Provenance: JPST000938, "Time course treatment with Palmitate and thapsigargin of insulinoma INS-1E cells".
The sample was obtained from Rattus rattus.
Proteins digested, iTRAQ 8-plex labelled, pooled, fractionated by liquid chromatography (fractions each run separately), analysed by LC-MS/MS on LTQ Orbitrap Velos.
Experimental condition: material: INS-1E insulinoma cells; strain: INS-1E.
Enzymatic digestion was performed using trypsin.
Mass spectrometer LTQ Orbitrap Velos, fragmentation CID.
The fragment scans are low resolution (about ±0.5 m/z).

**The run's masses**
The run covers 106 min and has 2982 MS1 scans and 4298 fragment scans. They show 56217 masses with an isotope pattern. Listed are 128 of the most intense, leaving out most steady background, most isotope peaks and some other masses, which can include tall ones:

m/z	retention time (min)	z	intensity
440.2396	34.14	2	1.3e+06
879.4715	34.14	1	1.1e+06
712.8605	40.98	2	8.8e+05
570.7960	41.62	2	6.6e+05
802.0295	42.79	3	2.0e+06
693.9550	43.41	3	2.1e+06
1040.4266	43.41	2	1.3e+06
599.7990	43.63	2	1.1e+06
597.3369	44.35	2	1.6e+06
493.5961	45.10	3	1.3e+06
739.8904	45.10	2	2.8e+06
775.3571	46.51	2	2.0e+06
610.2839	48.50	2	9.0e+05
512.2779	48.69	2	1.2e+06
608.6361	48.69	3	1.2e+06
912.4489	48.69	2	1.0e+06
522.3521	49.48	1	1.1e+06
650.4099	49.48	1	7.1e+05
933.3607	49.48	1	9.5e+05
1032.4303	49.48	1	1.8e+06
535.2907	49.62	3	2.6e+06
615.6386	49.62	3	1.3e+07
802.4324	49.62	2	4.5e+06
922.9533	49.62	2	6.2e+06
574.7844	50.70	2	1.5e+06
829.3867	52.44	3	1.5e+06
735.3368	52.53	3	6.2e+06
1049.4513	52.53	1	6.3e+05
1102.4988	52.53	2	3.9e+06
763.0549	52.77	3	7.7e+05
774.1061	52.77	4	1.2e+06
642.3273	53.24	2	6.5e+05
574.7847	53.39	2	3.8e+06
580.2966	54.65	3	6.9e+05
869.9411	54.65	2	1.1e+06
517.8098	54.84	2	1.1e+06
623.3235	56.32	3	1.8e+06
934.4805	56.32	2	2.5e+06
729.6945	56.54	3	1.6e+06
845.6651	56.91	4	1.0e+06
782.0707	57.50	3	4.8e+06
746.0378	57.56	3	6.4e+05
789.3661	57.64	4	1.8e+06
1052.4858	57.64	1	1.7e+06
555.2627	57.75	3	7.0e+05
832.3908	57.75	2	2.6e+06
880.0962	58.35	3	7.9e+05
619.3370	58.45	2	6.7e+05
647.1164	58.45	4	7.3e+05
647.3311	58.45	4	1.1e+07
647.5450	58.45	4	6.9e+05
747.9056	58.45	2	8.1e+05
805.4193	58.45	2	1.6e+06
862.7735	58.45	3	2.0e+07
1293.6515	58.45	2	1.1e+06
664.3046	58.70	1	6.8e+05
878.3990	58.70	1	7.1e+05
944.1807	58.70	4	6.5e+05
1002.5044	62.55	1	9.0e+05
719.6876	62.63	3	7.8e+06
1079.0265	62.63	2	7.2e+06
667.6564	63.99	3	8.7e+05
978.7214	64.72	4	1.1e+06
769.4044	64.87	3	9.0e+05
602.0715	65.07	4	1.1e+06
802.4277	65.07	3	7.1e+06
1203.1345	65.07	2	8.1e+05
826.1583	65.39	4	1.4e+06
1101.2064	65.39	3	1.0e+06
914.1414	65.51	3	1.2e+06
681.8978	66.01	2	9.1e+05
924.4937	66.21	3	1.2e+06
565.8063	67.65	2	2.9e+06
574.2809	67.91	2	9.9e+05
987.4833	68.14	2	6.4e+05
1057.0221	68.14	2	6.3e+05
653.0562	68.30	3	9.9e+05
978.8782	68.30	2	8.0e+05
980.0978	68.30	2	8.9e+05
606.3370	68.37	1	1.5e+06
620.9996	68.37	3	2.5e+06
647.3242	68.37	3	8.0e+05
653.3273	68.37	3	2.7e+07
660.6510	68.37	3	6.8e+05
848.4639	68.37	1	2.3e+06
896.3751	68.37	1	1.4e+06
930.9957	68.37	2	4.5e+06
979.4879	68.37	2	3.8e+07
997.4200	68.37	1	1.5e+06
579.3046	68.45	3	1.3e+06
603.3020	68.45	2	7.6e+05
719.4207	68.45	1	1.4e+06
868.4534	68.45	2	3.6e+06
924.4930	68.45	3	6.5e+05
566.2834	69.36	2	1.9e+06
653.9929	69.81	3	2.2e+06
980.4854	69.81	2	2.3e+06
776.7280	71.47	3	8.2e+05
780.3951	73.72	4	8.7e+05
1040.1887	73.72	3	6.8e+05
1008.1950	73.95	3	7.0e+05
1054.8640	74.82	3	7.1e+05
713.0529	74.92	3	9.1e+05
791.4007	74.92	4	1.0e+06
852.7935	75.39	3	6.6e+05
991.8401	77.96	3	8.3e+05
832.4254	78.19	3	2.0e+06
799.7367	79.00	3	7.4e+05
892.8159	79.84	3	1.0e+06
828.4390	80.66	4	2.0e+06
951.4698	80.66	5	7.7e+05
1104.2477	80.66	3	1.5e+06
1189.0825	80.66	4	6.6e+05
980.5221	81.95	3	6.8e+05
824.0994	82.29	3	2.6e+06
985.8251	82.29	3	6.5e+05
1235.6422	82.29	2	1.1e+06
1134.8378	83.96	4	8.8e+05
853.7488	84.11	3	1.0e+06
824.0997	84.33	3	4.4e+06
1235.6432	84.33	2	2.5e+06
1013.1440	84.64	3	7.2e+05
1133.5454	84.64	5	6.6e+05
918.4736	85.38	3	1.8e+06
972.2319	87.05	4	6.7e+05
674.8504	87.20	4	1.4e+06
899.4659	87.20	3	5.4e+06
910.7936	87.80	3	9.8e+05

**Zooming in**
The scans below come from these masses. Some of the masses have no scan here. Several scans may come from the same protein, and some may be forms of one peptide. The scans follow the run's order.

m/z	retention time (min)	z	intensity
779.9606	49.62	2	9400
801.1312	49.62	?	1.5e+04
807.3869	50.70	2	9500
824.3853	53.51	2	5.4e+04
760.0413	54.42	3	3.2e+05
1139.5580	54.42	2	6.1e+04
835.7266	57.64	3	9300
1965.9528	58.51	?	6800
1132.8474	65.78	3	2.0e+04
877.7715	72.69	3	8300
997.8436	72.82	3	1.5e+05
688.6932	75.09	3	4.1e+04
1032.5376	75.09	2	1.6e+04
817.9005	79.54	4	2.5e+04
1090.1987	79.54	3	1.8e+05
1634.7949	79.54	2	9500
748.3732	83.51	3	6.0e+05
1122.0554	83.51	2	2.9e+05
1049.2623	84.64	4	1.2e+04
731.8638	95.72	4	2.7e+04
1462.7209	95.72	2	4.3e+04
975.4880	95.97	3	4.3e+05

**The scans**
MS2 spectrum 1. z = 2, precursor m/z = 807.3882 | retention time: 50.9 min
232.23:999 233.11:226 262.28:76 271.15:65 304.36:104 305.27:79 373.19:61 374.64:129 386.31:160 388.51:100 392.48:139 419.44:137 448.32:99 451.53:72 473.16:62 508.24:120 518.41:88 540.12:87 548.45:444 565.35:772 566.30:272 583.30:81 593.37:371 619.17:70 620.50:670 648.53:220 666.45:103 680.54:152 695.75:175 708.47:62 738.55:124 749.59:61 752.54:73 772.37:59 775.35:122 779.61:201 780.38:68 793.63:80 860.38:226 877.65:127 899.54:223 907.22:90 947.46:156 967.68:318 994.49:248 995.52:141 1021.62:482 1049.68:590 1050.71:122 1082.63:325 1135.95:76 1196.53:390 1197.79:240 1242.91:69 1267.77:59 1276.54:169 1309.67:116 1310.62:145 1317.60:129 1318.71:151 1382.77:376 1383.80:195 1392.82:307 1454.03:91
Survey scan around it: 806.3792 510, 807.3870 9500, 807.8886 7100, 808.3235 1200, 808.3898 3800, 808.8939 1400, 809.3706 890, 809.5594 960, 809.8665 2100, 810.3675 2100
Ion assignments: 232.23 y2, 565.35 y5, 566.30 y5 13C, 620.50 b3, 994.49 y9, 995.52 y9 13C, 1049.68 b7, 1050.71 b7 13C, 1196.53 y11, 1267.77 b9, 1382.77 b10, 1383.80 b10 13C
Top hit: [iTRAQ8plex]-LSDGEQDFADGR - 98%
Protein: BCLAF1 and THRAP3 family member 3 (Bclaf3, B2GUW9, Rattus norvegicus)

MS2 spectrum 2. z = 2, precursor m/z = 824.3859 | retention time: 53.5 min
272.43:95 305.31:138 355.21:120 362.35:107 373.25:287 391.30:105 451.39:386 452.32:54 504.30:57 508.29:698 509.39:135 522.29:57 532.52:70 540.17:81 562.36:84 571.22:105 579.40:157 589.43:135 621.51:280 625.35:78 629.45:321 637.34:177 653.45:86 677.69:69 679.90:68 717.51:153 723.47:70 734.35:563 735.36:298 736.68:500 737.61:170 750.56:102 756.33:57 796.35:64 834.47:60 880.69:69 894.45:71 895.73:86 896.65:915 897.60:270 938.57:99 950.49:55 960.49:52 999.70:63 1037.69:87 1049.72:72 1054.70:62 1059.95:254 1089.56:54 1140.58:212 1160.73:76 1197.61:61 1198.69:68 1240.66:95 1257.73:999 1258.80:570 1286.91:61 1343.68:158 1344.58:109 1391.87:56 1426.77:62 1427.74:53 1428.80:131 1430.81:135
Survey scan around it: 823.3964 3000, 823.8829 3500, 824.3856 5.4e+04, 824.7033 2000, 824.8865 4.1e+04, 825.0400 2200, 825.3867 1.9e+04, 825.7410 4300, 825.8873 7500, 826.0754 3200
Ion assignments: 373.25 b3-H2O, 391.30 b3, 451.39 y1, 452.32 y1 13C, 508.29 y2, 509.39 y2 13C, 571.22 b5-H2O, 589.43 b5, 621.51 y3, 629.45 y8²⁺, 679.90 y9²⁺, 723.47 y10²⁺, 734.35 b6-H2O, 735.36 b6-H2O 13C, 736.68 y4, 737.61 y4 13C, 894.45 b7-H2O, 896.65 y5, 897.60 y5 13C, 1140.58 b9, 1160.73 y7, 1197.61 b10, 1240.66 y8-NH3, 1257.73 y8, 1258.80 y8 13C, 1428.80 y10-NH3
Top hit: [Acetyl]-C[Carbamidomethyl]STPTYC[Carbamidomethyl]DLGK[iTRAQ8plex] - 99%
Protein: Non-selective voltage-gated ion channel VDAC3 (Vdac3, Q9R1Z0, Rattus norvegicus)

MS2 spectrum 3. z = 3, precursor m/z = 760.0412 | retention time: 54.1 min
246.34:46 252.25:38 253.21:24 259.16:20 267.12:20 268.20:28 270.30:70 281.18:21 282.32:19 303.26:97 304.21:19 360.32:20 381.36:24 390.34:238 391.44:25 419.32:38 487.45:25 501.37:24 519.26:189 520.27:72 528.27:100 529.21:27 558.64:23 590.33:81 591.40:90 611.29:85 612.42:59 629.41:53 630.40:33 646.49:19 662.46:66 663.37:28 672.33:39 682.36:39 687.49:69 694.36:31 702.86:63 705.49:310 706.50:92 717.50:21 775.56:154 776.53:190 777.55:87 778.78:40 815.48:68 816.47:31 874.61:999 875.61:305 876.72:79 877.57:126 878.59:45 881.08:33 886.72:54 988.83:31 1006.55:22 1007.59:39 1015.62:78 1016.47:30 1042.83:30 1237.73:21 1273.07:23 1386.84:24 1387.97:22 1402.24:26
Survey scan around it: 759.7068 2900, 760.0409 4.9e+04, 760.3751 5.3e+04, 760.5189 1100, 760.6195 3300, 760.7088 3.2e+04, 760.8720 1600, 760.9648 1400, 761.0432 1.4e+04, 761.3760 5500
Ion assignments: 246.34 y2, 303.26 y3, 390.34 y4, 419.32 b1, 501.37 y5-H2O, 519.26 y5, 520.27 y5 13C, 590.33 y6, 662.46 b4, 663.37 b4 13C, 687.49 y7-H2O, 702.86 y14²⁺, 705.49 y7, 706.50 y7 13C, 775.56 b5, 776.53 y8, 777.55 y8 13C, 874.61 b6, 875.61 b6 13C, 877.57 y9, 878.59 y9 13C, 988.83 b17²⁺, 1006.55 y10, 1042.83 b8
Top hit: [iTRAQ8plex]-NAGDLVPATEETADAESGAR - 99%
Protein: CDKN2A-interacting protein (Cdkn2aip, Q5U2X0, Rattus norvegicus)

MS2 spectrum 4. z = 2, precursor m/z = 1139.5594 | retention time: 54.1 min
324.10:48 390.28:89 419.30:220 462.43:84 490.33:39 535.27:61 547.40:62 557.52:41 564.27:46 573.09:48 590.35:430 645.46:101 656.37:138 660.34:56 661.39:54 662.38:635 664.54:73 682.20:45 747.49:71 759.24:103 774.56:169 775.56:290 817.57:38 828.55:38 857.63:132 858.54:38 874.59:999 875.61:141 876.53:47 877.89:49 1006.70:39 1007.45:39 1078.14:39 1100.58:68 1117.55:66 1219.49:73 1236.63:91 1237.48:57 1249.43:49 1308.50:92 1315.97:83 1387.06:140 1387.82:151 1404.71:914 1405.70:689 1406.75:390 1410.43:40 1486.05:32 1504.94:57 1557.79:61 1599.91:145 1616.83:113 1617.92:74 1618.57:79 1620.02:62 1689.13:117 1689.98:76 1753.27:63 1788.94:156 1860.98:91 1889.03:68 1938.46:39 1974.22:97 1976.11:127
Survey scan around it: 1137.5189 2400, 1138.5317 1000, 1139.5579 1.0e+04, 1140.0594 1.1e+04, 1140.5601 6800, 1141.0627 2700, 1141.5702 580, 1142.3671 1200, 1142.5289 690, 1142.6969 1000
The same neutral mass as scan 3, in a different charge state and at about the same time. Shared peaks include that scan's b1, b4, b5, b6, y4 and y6.
Ion assignments: 390.28 y4, 419.30 b1, 462.43 a2, 490.33 b2, 547.40 b3, 590.35 y6, 645.46 b4-NH3 or y13-H2O²⁺, 662.38 b4, 747.49 a5, 775.56 b5, 857.63 b6-NH3 or y17-H2O²⁺, 874.59 b6, 875.61 b6 13C, 1117.55 y11-H2O, 1236.63 y12, 1237.48 y12 13C, 1404.71 y14, 1405.70 y14 13C, 1599.91 y16-NH3, 1616.83 y16, 1617.92 y16 13C, 1788.94 y18, 1860.98 a16, 1889.03 b16, 1976.11 b17
Top hit: [iTRAQ8plex]-NAGDLVPATEETADAESGAR - 99%
Protein: CDKN2A-interacting protein (Cdkn2aip, Q5U2X0, Rattus norvegicus)

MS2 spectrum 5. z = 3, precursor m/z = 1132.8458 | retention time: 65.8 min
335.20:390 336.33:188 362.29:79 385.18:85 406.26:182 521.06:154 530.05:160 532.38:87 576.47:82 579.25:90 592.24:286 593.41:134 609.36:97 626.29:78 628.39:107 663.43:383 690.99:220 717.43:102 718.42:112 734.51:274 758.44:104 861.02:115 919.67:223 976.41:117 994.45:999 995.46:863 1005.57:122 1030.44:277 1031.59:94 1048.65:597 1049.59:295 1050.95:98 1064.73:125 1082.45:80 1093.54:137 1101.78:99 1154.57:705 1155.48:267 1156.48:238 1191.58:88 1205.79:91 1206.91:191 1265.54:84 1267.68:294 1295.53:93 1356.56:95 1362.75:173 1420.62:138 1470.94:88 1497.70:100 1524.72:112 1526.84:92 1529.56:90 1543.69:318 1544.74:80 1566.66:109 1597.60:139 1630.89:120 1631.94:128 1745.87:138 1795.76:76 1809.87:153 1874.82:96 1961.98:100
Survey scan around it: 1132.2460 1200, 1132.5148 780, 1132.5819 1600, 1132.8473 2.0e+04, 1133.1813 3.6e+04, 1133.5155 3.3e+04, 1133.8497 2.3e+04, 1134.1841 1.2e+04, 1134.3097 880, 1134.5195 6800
Ion assignments: 335.20 y2, 406.26 b1, 521.06 y4, 576.47 b3, 592.24 y5, 593.41 y5 13C, 663.43 y6, 717.43 y7-NH3, 734.51 y7, 919.67 b6, 976.41 y9-H2O, 994.45 y9, 1048.65 b7, 1049.59 b7 13C, 1101.78 b8-H2O, 1154.57 y10, 1155.48 y10 13C, 1206.91 b9, 1267.68 y11, 1362.75 b11-H2O, 1543.69 b12, 1544.74 b12 13C, 1630.89 b13, 1631.94 b13 13C
Top hit: [iTRAQ8plex]-TGLDDLEASSSYSNEQQLC[Carbamidomethyl]PYAAAGEC[Carbamidomethyl]R - 99%
Protein: E3 ubiquitin-protein ligase makorin-2 (Mkrn2, Q5XI23, Rattus norvegicus)

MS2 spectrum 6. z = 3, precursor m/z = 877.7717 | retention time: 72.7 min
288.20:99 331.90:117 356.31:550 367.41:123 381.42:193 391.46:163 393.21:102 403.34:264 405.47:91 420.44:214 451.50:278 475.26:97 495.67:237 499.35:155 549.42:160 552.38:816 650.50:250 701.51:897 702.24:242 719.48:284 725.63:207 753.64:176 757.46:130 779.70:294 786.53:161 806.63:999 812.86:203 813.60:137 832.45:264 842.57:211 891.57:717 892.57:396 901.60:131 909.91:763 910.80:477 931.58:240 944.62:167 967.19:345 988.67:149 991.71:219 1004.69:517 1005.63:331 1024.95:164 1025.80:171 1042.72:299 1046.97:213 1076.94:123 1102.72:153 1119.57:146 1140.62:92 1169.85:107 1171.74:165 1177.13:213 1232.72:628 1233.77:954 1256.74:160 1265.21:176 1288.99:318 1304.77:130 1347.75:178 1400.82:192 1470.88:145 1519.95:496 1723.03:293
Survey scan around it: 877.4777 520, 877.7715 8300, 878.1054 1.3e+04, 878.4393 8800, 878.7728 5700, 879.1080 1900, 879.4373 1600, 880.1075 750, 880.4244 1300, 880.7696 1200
Ion assignments: none
Top hit: no reliable match

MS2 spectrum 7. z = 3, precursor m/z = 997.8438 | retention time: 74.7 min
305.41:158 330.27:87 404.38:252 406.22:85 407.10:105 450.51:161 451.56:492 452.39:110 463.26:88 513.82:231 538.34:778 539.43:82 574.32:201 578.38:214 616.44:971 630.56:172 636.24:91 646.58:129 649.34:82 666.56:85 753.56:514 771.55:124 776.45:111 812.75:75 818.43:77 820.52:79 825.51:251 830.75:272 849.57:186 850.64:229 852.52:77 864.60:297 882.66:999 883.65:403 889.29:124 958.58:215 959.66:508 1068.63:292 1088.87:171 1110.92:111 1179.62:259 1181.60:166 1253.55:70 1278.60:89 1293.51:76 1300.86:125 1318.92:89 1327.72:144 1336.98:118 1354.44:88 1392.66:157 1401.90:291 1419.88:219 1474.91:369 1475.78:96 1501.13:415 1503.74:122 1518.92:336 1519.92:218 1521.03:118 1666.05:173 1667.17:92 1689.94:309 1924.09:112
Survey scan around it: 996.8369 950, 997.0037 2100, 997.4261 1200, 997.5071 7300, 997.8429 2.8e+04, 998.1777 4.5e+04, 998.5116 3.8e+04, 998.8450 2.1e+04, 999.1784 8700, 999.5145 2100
Ion assignments: 404.38 b1, 451.56 y1, 452.39 y1 13C, 538.34 y2, 539.43 y2 13C, 616.44 b3, 666.56 y3, 753.56 y4, 812.75 b5-H2O, 830.75 b5, 864.60 y5-H2O, 882.66 y5, 883.65 y5 13C, 889.29 b13-H2O²⁺, 959.66 b6, 1068.63 y7, 1088.87 b7, 1179.62 y18-H2O²⁺ or y8-H2O, 1300.86 b9-H2O, 1318.92 b9, 1419.88 b10, 1518.92 b11, 1519.92 b11 13C, 1666.05 b12, 1667.17 b12 13C, 1924.09 b14
Top hit: [iTRAQ8plex]-VLVTIEEDDTVM[Oxidation]EESVESQSK[iTRAQ8plex] - 99%
Protein: N-acetylneuraminic acid synthase (Sialic acid synthase) (Predicted), isoform CRA_b (Nans_predicted, A6IJC3, Rattus norvegicus)

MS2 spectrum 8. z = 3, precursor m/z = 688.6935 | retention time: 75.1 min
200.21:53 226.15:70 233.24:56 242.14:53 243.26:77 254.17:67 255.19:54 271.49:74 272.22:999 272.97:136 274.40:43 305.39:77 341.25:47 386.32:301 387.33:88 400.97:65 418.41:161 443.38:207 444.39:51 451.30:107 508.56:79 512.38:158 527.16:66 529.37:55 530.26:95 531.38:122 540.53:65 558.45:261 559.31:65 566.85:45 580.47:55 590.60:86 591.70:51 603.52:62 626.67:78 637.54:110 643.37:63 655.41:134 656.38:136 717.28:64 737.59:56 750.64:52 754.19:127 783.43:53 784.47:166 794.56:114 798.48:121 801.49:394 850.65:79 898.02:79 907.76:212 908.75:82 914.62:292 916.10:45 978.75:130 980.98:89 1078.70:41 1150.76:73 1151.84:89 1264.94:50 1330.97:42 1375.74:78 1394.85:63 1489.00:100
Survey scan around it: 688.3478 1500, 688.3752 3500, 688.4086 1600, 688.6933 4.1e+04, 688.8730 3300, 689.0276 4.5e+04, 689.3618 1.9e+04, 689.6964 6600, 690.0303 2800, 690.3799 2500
Ion assignments: 272.22 y2, 386.32 y3, 387.33 y3 13C, 418.41 b1, 443.38 y4, 444.39 y4 13C, 531.38 b8-H2O²⁺, 558.45 y5, 559.31 y5 13C, 590.60 b3, 655.41 y6-NH3, 737.59 b4, 754.19 b12²⁺, 783.43 y7-H2O, 784.47 y7-NH3, 794.56 b5, 801.49 y7, 907.76 b6, 908.75 b6 13C, 914.62 y8, 978.75 b7, 1150.76 b9, 1489.00 b12-H2O
Top hit: [iTRAQ8plex]-IGDFGLATALENDGNPR - 99%
Protein: Interferon-induced, double-stranded RNA-activated protein kinase (Eif2ak2, Q63184, Rattus norvegicus)

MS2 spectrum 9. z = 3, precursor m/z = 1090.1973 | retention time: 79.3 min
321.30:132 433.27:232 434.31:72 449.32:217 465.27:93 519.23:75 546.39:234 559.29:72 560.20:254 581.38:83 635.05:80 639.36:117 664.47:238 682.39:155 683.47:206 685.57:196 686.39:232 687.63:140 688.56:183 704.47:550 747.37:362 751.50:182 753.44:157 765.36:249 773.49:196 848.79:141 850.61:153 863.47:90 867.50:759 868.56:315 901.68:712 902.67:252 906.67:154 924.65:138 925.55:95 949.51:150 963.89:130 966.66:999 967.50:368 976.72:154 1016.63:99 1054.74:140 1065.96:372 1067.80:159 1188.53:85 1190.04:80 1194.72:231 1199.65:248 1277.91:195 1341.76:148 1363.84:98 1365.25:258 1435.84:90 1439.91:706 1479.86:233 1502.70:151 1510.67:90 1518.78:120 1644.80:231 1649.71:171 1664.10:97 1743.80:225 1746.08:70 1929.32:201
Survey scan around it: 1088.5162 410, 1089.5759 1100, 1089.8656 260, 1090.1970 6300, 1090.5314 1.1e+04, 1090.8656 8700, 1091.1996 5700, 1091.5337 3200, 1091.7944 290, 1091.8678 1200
Ion assignments: 433.27 b1, 546.39 b2, 559.29 y4-NH3, 686.39 y5-H2O, 704.47 y5, 863.47 b12²⁺, 867.50 y6, 868.56 y6 13C, 901.68 b5, 902.67 b5 13C, 906.67 y15-H2O²⁺, 949.51 y7-NH3, 966.66 y7, 967.50 y7 13C, 1016.63 b6, 1194.72 y9, 1341.76 y10, 1439.91 b9, 1479.86 b10-NH3
Top hit: [iTRAQ8plex]-QLIIEDPYYGNDSDFEVVYQQC[Carbamidomethyl]LR - 90%
Protein: Low molecular weight phosphotyrosine protein phosphatase (Acp1, P41498, Rattus norvegicus)

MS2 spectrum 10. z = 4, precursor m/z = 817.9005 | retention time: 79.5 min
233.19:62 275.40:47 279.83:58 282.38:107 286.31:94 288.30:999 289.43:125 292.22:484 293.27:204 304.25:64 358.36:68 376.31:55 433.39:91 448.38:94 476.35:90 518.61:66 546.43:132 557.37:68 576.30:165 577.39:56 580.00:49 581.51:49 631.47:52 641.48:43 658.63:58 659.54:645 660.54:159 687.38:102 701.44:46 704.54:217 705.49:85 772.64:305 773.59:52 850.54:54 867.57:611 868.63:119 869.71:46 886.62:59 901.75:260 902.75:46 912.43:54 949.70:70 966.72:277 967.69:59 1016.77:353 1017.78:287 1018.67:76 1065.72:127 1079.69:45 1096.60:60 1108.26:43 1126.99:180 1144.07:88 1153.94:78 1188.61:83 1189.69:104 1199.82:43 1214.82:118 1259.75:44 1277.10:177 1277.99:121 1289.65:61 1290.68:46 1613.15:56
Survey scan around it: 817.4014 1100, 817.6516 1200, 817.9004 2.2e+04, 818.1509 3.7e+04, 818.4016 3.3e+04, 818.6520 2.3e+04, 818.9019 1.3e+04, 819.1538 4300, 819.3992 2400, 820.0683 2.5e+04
The same neutral mass as scan 9, in a different charge state and at about the same time. Recurring here: that scan's b1, b2, b5, b6, y5, y6 and y7.
Ion assignments: 288.30 y2, 433.39 b1, 448.38 y3, 518.61 a2, 546.43 b2, 576.30 y4, 577.39 y4 13C, 641.48 b3-H2O, 659.54 b3, 660.54 b3 13C, 687.38 y5-NH3, 704.54 y5, 705.49 y5 13C, 772.64 b4 or y12²⁺, 850.54 y6-NH3, 867.57 y6, 868.63 y6 13C, 901.75 b5, 902.75 b5 13C, 949.70 y7-NH3, 966.72 y7, 967.69 y7 13C, 1016.77 b6, 1017.78 b6 13C, 1065.72 y8, 1126.99 y18²⁺, 1259.75 b8-NH3
Top hit: [iTRAQ8plex]-QLIIEDPYYGNDSDFEVVYQQC[Carbamidomethyl]LR - 99%
Protein: Low molecular weight phosphotyrosine protein phosphatase (Acp1, P41498, Rattus norvegicus)

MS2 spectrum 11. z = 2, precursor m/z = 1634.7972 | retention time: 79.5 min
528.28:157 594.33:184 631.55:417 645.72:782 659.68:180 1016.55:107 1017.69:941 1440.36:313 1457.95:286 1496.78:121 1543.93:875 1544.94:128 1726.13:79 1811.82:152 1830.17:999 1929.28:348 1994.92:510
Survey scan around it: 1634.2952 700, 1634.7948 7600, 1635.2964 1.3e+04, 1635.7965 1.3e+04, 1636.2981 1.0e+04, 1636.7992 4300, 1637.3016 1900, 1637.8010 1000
Ion assignments: 528.28 b2-H2O, 631.55 a3, 659.68 b3, 1016.55 b6, 1496.78 b10, 1543.93 y12, 1544.94 y12 13C, 1726.13 b12, 1811.82 y15-H2O, 1830.17 y15
Top hit: [iTRAQ8plex]-QLIIEDPYYGNDSDFEVVYQQC[Carbamidomethyl]LR - 60%; or another sequence or form - 40%
Protein: Low molecular weight phosphotyrosine protein phosphatase (Acp1, P41498, Rattus norvegicus), if the peptide is right

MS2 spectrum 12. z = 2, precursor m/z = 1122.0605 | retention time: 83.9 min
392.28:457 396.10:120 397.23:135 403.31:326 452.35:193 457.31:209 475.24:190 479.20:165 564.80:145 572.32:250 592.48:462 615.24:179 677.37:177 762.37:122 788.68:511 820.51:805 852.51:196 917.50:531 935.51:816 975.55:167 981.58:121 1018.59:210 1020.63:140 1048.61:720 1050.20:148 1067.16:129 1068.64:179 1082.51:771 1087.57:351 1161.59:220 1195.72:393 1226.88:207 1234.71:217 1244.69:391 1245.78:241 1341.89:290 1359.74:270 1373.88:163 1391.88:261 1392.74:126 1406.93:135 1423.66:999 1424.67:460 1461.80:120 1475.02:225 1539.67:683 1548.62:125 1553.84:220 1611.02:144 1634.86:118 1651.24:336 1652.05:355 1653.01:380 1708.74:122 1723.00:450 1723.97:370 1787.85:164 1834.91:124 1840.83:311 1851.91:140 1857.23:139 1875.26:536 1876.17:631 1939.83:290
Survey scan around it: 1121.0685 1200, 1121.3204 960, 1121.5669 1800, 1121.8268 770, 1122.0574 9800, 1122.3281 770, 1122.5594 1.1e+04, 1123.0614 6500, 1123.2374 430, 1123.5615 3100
Ion assignments: 392.28 b1, 479.20 b2, 592.48 b3, 820.51 b5, 852.51 y7, 917.50 b6-H2O, 935.51 b6, 981.58 y8, 1020.63 a7, 1048.61 b7, 1082.51 y9, 1161.59 b8, 1195.72 y10, 1244.69 b9-H2O, 1245.78 b9-H2O 13C, 1373.88 b10-H2O, 1391.88 b10, 1392.74 b10 13C, 1423.66 y12, 1424.67 y12 13C, 1634.86 y14-NH3, 1723.00 b13, 1723.97 b13 13C, 1834.91 y16-NH3, 1851.91 y16
Top hit: [iTRAQ8plex]-SSLLDDLLTESEDM[Oxidation]AQR - 90%
Protein: Dynamin-1-like protein (Dnm1l, O35303, Rattus norvegicus)

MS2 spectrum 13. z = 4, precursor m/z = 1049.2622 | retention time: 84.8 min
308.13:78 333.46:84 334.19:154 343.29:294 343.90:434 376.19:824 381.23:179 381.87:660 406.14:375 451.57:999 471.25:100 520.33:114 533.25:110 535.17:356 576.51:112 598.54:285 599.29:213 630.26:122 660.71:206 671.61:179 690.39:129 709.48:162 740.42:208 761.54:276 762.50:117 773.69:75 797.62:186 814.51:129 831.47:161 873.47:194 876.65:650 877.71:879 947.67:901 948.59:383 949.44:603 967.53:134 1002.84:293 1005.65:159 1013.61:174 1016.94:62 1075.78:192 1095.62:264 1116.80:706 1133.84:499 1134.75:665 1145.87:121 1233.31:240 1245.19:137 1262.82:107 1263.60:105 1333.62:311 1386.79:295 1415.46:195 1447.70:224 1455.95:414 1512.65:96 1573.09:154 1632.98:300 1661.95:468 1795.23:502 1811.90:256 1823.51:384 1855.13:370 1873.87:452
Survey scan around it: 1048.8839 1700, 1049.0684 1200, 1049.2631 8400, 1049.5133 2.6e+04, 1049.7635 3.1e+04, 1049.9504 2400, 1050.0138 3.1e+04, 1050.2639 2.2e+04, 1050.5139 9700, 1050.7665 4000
Ion assignments: 451.57 y1, 598.54 y2, 761.54 y3, 762.50 y3 13C, 773.69 b4, 831.47 b12²⁺, 876.65 y4, 947.67 y5, 948.59 y5 13C, 1116.80 y7-NH3, 1133.84 y7, 1262.82 y8, 1661.95 b12
Top hit: [iTRAQ8plex]-HDSEQDNSDNNTIFVQGLGENVTIESVADYFK[iTRAQ8plex] - 90%
Protein: RNA-binding protein FUS (Fus, F7FDP3, Rattus norvegicus)

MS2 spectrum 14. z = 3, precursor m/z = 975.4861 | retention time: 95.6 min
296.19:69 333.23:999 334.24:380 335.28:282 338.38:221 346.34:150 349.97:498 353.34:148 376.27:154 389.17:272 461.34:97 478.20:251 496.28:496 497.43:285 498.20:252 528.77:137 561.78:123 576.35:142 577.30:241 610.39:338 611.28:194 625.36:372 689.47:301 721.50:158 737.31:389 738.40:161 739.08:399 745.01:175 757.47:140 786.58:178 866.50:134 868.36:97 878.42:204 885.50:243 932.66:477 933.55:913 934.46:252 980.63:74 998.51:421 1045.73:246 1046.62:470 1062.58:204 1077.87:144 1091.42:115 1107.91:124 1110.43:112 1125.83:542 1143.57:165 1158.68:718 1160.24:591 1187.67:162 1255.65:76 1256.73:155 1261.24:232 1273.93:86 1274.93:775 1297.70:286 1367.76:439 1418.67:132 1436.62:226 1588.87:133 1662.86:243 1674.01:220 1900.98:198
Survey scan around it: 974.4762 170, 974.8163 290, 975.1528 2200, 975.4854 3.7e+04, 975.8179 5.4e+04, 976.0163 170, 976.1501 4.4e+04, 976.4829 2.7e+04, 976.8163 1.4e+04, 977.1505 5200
Ion assignments: 296.19 y5-H2O²⁺, 333.23 y3, 461.34 b2, 478.20 y4-H2O, 496.28 y4, 576.35 b3, 689.47 b4, 737.31 y6, 738.40 y6 13C, 866.50 y7-H2O, 932.66 b6, 980.63 y8-NH3, 1045.73 b7, 1158.68 b8 or b17²⁺, 1255.65 b9-H2O, 1256.73 b9-NH3
Top hit: [iTRAQ8plex]-GVDLDQLLDM[Oxidation]SYEQLM[Oxidation]QLYSAR - 99%
Protein: Small ribosomal subunit protein uS19 (Rps15, P62845, Rattus norvegicus)

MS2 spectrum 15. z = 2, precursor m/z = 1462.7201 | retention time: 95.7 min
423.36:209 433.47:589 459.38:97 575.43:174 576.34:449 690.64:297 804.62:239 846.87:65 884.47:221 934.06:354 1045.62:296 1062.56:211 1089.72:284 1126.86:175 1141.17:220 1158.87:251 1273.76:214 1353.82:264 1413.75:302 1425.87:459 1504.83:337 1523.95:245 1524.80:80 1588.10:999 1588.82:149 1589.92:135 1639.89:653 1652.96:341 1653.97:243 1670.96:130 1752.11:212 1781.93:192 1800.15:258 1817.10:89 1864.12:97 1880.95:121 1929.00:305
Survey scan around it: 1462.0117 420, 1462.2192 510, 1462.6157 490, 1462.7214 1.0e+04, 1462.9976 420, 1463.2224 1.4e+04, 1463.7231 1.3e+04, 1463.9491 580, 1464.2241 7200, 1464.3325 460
Ion assignments: 433.47 a2, 576.34 b3, 804.62 b5, 884.47 y7, 1045.62 b7, 1158.87 b8, 1273.76 b9, 1504.83 y12, 1652.96 b12-H2O, 1670.96 b12, 1781.93 b13-H2O, 1800.15 b13
Top hit: [iTRAQ8plex]-GVDLDQLLDM[Oxidation]SYEQLM[Oxidation]QLYSAR - 90%
Protein: Small ribosomal subunit protein uS19 (Rps15, P62845, Rattus norvegicus)

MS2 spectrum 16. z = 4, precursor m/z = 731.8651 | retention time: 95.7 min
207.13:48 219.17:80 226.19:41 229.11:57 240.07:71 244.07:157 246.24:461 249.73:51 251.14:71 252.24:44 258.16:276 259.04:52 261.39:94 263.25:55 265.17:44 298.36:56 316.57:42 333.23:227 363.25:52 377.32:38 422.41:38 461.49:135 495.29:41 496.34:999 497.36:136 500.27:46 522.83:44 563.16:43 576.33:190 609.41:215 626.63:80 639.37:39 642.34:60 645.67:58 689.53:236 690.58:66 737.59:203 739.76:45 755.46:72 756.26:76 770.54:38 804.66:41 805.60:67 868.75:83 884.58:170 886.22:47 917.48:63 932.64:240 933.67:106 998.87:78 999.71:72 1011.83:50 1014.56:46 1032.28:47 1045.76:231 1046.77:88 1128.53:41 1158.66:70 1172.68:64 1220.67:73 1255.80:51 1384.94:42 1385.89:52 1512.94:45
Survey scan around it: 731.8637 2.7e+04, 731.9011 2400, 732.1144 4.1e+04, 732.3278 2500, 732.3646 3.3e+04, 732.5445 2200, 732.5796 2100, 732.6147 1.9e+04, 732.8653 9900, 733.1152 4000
Same neutral mass as scan 14, at another charge and at about the same time. The peaks in common include scan 14's b2, b3, b4, b6, b7, y3, y4 and y6.
Ion assignments: 246.24 y2, 333.23 y3, 461.49 b2, 496.34 y4, 497.36 y4 13C, 576.33 b3, 609.41 y5, 689.53 b4, 690.58 b4 13C, 737.59 y6, 804.66 b5, 884.58 y7, 932.64 b6, 933.67 b6 13C, 1045.76 b7, 1046.77 b7 13C, 1255.80 b9-H2O
Top hit: [iTRAQ8plex]-GVDLDQLLDM[Oxidation]SYEQLM[Oxidation]QLYSAR - 99%
Protein: Small ribosomal subunit protein uS19 (Rps15, P62845, Rattus norvegicus)

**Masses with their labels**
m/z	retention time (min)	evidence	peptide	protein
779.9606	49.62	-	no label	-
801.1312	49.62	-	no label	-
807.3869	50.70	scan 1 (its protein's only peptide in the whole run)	[iTRAQ8plex]-LSDGEQDFADGR	Bclaf3 (rests on one peptide)
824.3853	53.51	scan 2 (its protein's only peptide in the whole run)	[Acetyl]-C[Carbamidomethyl]STPTYC[Carbamidomethyl]DLGK[iTRAQ8plex]	Vdac3 (rests on one peptide)
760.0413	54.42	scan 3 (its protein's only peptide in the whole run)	[iTRAQ8plex]-NAGDLVPATEETADAESGAR	Cdkn2aip (rests on one peptide)
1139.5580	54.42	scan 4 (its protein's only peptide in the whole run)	[iTRAQ8plex]-NAGDLVPATEETADAESGAR	Cdkn2aip (rests on one peptide)
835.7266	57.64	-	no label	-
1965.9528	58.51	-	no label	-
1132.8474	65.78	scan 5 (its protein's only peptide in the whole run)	[iTRAQ8plex]-TGLDDLEASSSYSNEQQLC[Carbamidomethyl]PYAAAGEC[Carbamidomethyl]R	Mkrn2 (rests on one peptide)
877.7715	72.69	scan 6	no label	-
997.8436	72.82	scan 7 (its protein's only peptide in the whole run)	[iTRAQ8plex]-VLVTIEEDDTVM[Oxidation]EESVESQSK[iTRAQ8plex]	N-acetylneuraminic acid synthase (Sialic acid synthase) (Predicted), isoform CRA_b (A6IJC3) (rests on one peptide)
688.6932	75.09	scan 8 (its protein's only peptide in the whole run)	[iTRAQ8plex]-IGDFGLATALENDGNPR	Eif2ak2 (rests on one peptide)
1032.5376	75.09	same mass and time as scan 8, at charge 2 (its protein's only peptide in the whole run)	[iTRAQ8plex]-IGDFGLATALENDGNPR	Eif2ak2 (rests on one peptide)
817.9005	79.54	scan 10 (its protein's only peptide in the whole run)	[iTRAQ8plex]-QLIIEDPYYGNDSDFEVVYQQC[Carbamidomethyl]LR	Acp1 (rests on one peptide)
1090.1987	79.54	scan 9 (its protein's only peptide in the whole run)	[iTRAQ8plex]-QLIIEDPYYGNDSDFEVVYQQC[Carbamidomethyl]LR	Acp1 (rests on one peptide)
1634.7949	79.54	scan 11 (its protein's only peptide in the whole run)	[iTRAQ8plex]-QLIIEDPYYGNDSDFEVVYQQC[Carbamidomethyl]LR (uncertain)	Acp1, if the peptide is right (rests on one peptide)
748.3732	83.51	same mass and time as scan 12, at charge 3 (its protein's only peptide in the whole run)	[iTRAQ8plex]-SSLLDDLLTESEDM[Oxidation]AQR	Dnm1l (rests on one peptide)
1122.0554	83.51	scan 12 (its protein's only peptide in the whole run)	[iTRAQ8plex]-SSLLDDLLTESEDM[Oxidation]AQR	Dnm1l (rests on one peptide)
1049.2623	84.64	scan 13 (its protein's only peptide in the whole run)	[iTRAQ8plex]-HDSEQDNSDNNTIFVQGLGENVTIESVADYFK[iTRAQ8plex]	Fus (rests on one peptide)
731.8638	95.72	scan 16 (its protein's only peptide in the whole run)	[iTRAQ8plex]-GVDLDQLLDM[Oxidation]SYEQLM[Oxidation]QLYSAR	Rps15 (rests on one peptide)
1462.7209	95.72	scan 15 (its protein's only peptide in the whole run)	[iTRAQ8plex]-GVDLDQLLDM[Oxidation]SYEQLM[Oxidation]QLYSAR	Rps15 (rests on one peptide)
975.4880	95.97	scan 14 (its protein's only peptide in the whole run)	[iTRAQ8plex]-GVDLDQLLDM[Oxidation]SYEQLM[Oxidation]QLYSAR	Rps15 (rests on one peptide)